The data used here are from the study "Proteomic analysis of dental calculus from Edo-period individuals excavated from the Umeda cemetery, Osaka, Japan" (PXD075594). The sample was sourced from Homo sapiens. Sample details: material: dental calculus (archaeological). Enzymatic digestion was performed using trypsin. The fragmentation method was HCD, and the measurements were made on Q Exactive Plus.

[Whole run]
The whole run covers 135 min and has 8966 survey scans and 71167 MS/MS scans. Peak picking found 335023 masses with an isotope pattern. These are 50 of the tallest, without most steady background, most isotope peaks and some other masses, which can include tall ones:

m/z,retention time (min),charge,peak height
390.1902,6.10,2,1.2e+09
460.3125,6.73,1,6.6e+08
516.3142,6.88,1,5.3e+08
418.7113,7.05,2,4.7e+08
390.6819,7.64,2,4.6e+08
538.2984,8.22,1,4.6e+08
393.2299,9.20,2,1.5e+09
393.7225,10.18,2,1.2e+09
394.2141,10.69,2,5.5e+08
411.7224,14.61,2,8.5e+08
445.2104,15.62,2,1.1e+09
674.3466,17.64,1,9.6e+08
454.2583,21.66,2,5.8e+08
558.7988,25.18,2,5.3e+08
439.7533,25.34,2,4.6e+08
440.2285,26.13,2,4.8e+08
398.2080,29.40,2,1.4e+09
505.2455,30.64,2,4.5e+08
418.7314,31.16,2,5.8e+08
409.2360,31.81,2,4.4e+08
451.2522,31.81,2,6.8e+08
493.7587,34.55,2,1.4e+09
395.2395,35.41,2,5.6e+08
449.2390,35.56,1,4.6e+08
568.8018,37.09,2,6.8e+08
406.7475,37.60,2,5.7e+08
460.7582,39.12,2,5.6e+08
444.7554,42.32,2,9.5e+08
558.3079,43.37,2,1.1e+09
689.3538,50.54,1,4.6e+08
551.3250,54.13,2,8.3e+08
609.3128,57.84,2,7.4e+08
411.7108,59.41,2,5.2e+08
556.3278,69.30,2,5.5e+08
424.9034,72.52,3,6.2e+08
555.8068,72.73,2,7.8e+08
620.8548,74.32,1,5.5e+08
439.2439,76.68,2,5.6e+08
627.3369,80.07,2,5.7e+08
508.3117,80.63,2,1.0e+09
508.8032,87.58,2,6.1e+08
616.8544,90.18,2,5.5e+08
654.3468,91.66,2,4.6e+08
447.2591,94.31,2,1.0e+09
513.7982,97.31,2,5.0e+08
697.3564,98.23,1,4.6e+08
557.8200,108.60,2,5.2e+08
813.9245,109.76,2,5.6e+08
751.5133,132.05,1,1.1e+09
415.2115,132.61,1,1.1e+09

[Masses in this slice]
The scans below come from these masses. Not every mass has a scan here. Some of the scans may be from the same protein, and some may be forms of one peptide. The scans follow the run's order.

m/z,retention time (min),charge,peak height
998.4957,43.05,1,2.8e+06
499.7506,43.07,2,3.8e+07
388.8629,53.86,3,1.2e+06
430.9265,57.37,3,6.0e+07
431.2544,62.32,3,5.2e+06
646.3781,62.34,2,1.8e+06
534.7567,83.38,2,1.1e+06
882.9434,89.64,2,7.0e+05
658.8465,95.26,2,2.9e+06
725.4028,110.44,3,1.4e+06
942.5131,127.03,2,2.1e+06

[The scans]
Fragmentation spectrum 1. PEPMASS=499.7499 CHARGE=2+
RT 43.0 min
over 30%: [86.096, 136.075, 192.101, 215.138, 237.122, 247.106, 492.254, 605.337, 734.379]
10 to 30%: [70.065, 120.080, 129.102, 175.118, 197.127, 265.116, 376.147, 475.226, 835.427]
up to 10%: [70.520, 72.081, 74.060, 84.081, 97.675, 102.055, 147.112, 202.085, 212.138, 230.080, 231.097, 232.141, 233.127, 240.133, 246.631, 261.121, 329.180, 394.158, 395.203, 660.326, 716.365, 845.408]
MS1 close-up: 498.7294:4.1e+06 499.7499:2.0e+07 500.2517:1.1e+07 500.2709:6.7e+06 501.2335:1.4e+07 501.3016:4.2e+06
Marked peaks:
* 175.12 = y1
* 232.14 = y2
* 395.20 = y3
* 492.25 = y4
* 246.63 = y4 2+
* 605.34 = y5
* 734.38 = y6
* 835.43 = y7
* 265.12 = b2
* 394.16 = b3
* 475.23 = y4-NH3
* 716.37 = y6-H2O
* 247.11 = b2-H2O
* 376.15 = b3-H2O
* 237.12 = a2
* 231.10 = TE internal
* 233.13 = PY-CO internal
* 261.12 = PY internal
* 70.07 = imm. P
* 74.06 = imm. T
* 86.10 = imm. L/I
* 102.06 = imm. E
* 136.08 = imm. Y
Putative peptide: YTELPYGR (99%)
Source protein: Cathepsin S (CTSS, P25774)

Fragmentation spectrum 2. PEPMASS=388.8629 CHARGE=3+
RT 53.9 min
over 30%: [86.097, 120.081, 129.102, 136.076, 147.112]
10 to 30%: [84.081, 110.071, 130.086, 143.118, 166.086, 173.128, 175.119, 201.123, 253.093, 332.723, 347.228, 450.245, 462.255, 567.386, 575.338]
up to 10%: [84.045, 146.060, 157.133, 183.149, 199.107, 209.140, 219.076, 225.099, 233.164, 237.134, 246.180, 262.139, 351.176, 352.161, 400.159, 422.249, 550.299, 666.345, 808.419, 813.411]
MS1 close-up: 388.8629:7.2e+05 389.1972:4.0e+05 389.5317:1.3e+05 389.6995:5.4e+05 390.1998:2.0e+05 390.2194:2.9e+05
Marked peaks:
* 147.11 = y1
* 246.18 = y2
* 347.23 = y3
* 462.26 = y4
* 666.35 = y6
* 813.41 = y7
* 352.16 = b3
* 129.10 = y1-H2O
* 130.09 = y1-NH3
* 400.16 = DHF internal
* 84.08 = imm. K-NH3
* 110.07 = imm. H
* 120.08 = imm. F
Putative peptide: VDHFGFN(+0.98)TVK (99%)
Source protein: Lysosomal Pro-X carboxypeptidase (PRCP, P42785)

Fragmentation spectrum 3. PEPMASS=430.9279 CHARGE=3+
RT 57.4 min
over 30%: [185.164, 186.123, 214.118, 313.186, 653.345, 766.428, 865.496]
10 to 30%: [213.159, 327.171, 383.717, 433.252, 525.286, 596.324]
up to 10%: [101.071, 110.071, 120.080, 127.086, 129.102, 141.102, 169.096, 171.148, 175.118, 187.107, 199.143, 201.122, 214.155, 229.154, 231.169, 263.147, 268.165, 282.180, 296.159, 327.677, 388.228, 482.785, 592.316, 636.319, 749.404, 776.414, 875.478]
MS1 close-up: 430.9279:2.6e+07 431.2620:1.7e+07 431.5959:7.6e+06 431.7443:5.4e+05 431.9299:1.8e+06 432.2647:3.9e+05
Marked peaks:
* 175.12 = y1
* 388.23 = y3
* 525.29 = y4
* 263.15 = y4 2+
* 596.32 = y5
* 653.35 = y6
* 766.43 = y7
* 383.72 = y7 2+
* 865.50 = y8
* 433.25 = y8 2+
* 482.79 = y9 2+
* 213.16 = b2
* 636.32 = y6-NH3
* 749.40 = y7-NH3
* 185.16 = a2
* 171.15 = VV-CO internal
* 186.12 = VN-CO internal
* 199.14 = VV internal
* 214.12 = VN internal
* 313.19 = VNV internal
* 110.07 = imm. H
Putative peptide: LVNVVLGAHNVR (99%)
Source protein: Myeloblastin (PRTN3, P24158)

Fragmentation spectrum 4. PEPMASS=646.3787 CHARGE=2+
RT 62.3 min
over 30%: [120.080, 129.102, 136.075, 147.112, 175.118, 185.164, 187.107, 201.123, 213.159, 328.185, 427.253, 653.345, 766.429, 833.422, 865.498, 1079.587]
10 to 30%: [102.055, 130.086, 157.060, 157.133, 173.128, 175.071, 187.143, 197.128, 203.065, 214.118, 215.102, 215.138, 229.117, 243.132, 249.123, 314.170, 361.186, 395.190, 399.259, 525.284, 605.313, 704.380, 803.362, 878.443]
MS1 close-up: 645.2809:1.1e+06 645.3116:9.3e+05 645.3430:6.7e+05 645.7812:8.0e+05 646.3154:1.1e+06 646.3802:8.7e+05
Relative to scan 3, the neutral mass is about 0.98 Da heavier. Recurring here: that scan's b2, y1, y4, y6, y7 and y8.
Marked peaks:
* 175.12 = y1
* 525.28 = y4
* 653.35 = y6
* 766.43 = y7
* 865.50 = y8
* 1079.59 = y10
* 213.16 = b2
* 328.19 = b3
* 427.25 = b4
* 185.16 = a2
* 399.26 = a4
* 187.11 = VN(+0.98)-CO internal
* 214.12 = NV internal
* 215.10 = VN(+0.98) internal
* 314.17 = VN(+0.98)V internal
Putative peptide: LVN(+0.98)VVLGAHNVR (99%)
Source protein: Myeloblastin (PRTN3, P24158)

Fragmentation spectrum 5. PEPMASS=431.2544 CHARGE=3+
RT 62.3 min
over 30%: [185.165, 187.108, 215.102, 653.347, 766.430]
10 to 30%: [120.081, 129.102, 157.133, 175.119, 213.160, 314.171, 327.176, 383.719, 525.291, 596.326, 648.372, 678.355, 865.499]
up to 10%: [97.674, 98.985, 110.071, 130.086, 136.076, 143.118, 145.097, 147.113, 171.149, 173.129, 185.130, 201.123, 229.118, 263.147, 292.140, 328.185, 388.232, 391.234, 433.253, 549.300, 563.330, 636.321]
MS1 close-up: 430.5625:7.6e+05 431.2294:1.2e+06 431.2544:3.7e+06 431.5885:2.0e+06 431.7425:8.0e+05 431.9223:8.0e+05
The same neutral mass as scan 4, in a different charge state and at about the same time. Recurring here: that scan's b2, b3, y1, y4, y6, y7 and y8.
Marked peaks:
* 175.12 = y1
* 388.23 = y3
* 525.29 = y4
* 263.15 = y4 2+
* 596.33 = y5
* 653.35 = y6
* 327.18 = y6 2+
* 766.43 = y7
* 383.72 = y7 2+
* 865.50 = y8
* 433.25 = y8 2+
* 213.16 = b2
* 328.19 = b3
* 636.32 = y6-NH3
* 185.17 = a2
* 187.11 = VN(+0.98)-CO internal
* 215.10 = VN(+0.98) internal
* 314.17 = VN(+0.98)V internal
* 110.07 = imm. H
Putative peptide: LVN(+0.98)VVLGAHNVR (99%)
Source protein: Myeloblastin (PRTN3, P24158)

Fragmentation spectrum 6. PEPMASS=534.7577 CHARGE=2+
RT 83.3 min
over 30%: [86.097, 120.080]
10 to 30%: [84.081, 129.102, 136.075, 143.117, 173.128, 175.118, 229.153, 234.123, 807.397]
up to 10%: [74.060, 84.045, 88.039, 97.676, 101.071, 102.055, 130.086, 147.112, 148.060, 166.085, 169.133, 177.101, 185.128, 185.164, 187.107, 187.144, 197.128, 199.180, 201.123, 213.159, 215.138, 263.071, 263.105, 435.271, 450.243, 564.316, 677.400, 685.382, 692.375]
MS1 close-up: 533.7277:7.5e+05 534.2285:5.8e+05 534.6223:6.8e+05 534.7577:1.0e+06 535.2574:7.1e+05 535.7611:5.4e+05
Marked peaks:
* 175.12 = y1
* 435.27 = y3
* 564.32 = y4
* 677.40 = y5
* 263.07 = b2
* 84.05 = imm. E-H2O
* 86.10 = imm. L/I
* 88.04 = imm. D
* 102.06 = imm. E
* 120.08 = imm. F
Putative peptide: M(+15.99)DELQ(+0.98)LFR (65%)
Source protein: Transitional endoplasmic reticulum ATPase (VCP, P55072), if the peptide is right

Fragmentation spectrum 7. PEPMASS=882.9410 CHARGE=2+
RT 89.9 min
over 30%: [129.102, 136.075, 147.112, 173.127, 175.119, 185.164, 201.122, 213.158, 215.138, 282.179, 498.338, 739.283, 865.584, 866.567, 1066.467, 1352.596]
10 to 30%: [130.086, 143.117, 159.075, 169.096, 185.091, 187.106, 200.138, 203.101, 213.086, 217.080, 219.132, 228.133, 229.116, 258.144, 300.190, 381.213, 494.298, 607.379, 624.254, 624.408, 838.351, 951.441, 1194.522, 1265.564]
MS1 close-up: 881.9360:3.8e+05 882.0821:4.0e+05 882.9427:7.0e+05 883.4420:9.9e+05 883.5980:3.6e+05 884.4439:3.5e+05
Marked peaks:
* 147.11 = y1
* 739.28 = y6
* 838.35 = y7
* 951.44 = y8
* 1066.47 = y9
* 1194.52 = y10
* 1265.56 = y11
* 1352.60 = y12
* 213.16 = b2
* 300.19 = b3
* 129.10 = y1-H2O
* 130.09 = y1-NH3
* 258.14 = y2-H2O
* 282.18 = b3-H2O
* 185.16 = a2
Putative peptide: LVSLSAQN(+0.98)LVDC(+57.02)STEK (95%)
Source protein: Cathepsin S (CTSS, P25774)

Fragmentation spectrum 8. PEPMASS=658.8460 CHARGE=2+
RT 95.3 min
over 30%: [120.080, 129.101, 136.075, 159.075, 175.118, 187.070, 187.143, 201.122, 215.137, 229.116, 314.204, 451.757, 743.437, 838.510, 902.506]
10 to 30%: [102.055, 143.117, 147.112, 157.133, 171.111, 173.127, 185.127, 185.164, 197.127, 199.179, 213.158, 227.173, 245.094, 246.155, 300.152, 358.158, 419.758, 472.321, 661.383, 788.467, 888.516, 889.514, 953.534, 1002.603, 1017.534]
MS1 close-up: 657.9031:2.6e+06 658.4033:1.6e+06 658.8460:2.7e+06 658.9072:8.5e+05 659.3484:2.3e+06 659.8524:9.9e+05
Marked peaks:
* 175.12 = y1
* 246.16 = y2
* 472.32 = y4
* 902.51 = y8
* 451.76 = y8 2+
* 1017.53 = y9
* 187.07 = b2
* 300.15 = b3
* 838.51 = y8-CH4SO
* 419.76 = y8-CH4SO 2+
* 953.53 = y9-CH4SO
* 159.08 = a2
Putative peptide: N(+0.98)ALDPM(+15.99)SVLLAR (98%)
Source protein: Lysosomal Pro-X carboxypeptidase (PRCP, P42785)

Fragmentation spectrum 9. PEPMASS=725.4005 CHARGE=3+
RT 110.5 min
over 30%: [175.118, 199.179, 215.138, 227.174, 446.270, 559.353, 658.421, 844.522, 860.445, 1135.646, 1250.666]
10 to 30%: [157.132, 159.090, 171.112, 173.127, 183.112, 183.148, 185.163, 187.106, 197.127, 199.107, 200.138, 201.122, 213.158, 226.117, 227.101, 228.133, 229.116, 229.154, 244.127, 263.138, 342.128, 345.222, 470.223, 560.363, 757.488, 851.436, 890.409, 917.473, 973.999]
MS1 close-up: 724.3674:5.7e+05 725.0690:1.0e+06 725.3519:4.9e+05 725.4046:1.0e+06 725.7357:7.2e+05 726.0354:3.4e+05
Marked peaks:
* 175.12 = y1
* 345.22 = y3
* 446.27 = y4
* 559.35 = y5
* 658.42 = y6
* 757.49 = y7
* 844.52 = y8
* 1135.65 = y11
* 1250.67 = y12
* 860.45 = y16 2+
* 917.47 = y17 2+
* 974.00 = y18 2+
* 227.17 = b2
* 851.44 = y16-H2O 2+
* 199.18 = a2
* 171.11 = GL internal
* 185.16 = VI-CO internal
* 187.11 = SV internal
* 197.13 = IT-H2O internal
* 199.11 = PQ(+0.98)-CO internal
* 200.14 = LN-CO internal
* 213.16 = VI internal
* 215.14 = IT internal
* 227.10 = PQ(+0.98) internal
* 228.13 = LN internal
* 244.13 = DK internal
* 342.13 = PQ(+0.98)D internal
* 470.22 = PQ(+0.98)DK internal
Putative peptide: ILLNPQ(+0.98)DKDGSFSVVITGLR at M+1 (80%); else ILLN(+0.98)PQDKDGSFSVVITGLR at M+1 (5%)
Source protein: Polymeric immunoglobulin receptor (PIGR, P01833)

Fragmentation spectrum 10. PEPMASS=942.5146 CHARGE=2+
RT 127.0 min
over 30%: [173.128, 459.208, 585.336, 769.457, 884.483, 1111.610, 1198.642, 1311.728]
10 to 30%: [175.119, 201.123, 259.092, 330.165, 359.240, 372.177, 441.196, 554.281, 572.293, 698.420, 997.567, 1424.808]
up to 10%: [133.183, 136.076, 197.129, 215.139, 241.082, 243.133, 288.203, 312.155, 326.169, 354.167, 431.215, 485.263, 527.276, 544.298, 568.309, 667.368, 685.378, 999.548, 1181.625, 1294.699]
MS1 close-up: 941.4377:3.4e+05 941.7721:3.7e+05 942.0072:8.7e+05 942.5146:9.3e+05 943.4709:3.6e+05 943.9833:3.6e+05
Marked peaks: no assignments
Putative peptide: unidentified

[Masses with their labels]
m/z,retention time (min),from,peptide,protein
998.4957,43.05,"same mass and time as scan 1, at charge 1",YTELPYGR,CTSS
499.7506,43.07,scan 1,YTELPYGR,CTSS
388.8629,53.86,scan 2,VDHFGFN(+0.98)TVK,PRCP
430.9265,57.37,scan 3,LVNVVLGAHNVR,PRTN3
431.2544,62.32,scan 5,LVN(+0.98)VVLGAHNVR,PRTN3
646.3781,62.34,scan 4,LVN(+0.98)VVLGAHNVR,PRTN3
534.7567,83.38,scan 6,M(+15.99)DELQ(+0.98)LFR (uncertain),"VCP, if the peptide is right"
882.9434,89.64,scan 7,LVSLSAQN(+0.98)LVDC(+57.02)STEK,CTSS
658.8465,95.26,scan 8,N(+0.98)ALDPM(+15.99)SVLLAR,PRCP
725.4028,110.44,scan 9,ILLNPQ(+0.98)DKDGSFSVVITGLR at M+1 (uncertain),PIGR
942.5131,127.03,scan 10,unknown,-

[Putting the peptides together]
- Scans 1 and 7: 2 peptides of Cathepsin S (CTSS, P25774). These scans cover residues 159-174 and 227-234 of its 331 residues.
- Scans 2 and 8: 2 peptides of Lysosomal Pro-X carboxypeptidase (PRCP, P42785). These scans cover residues 57-66 and 463-474 of its 496 residues.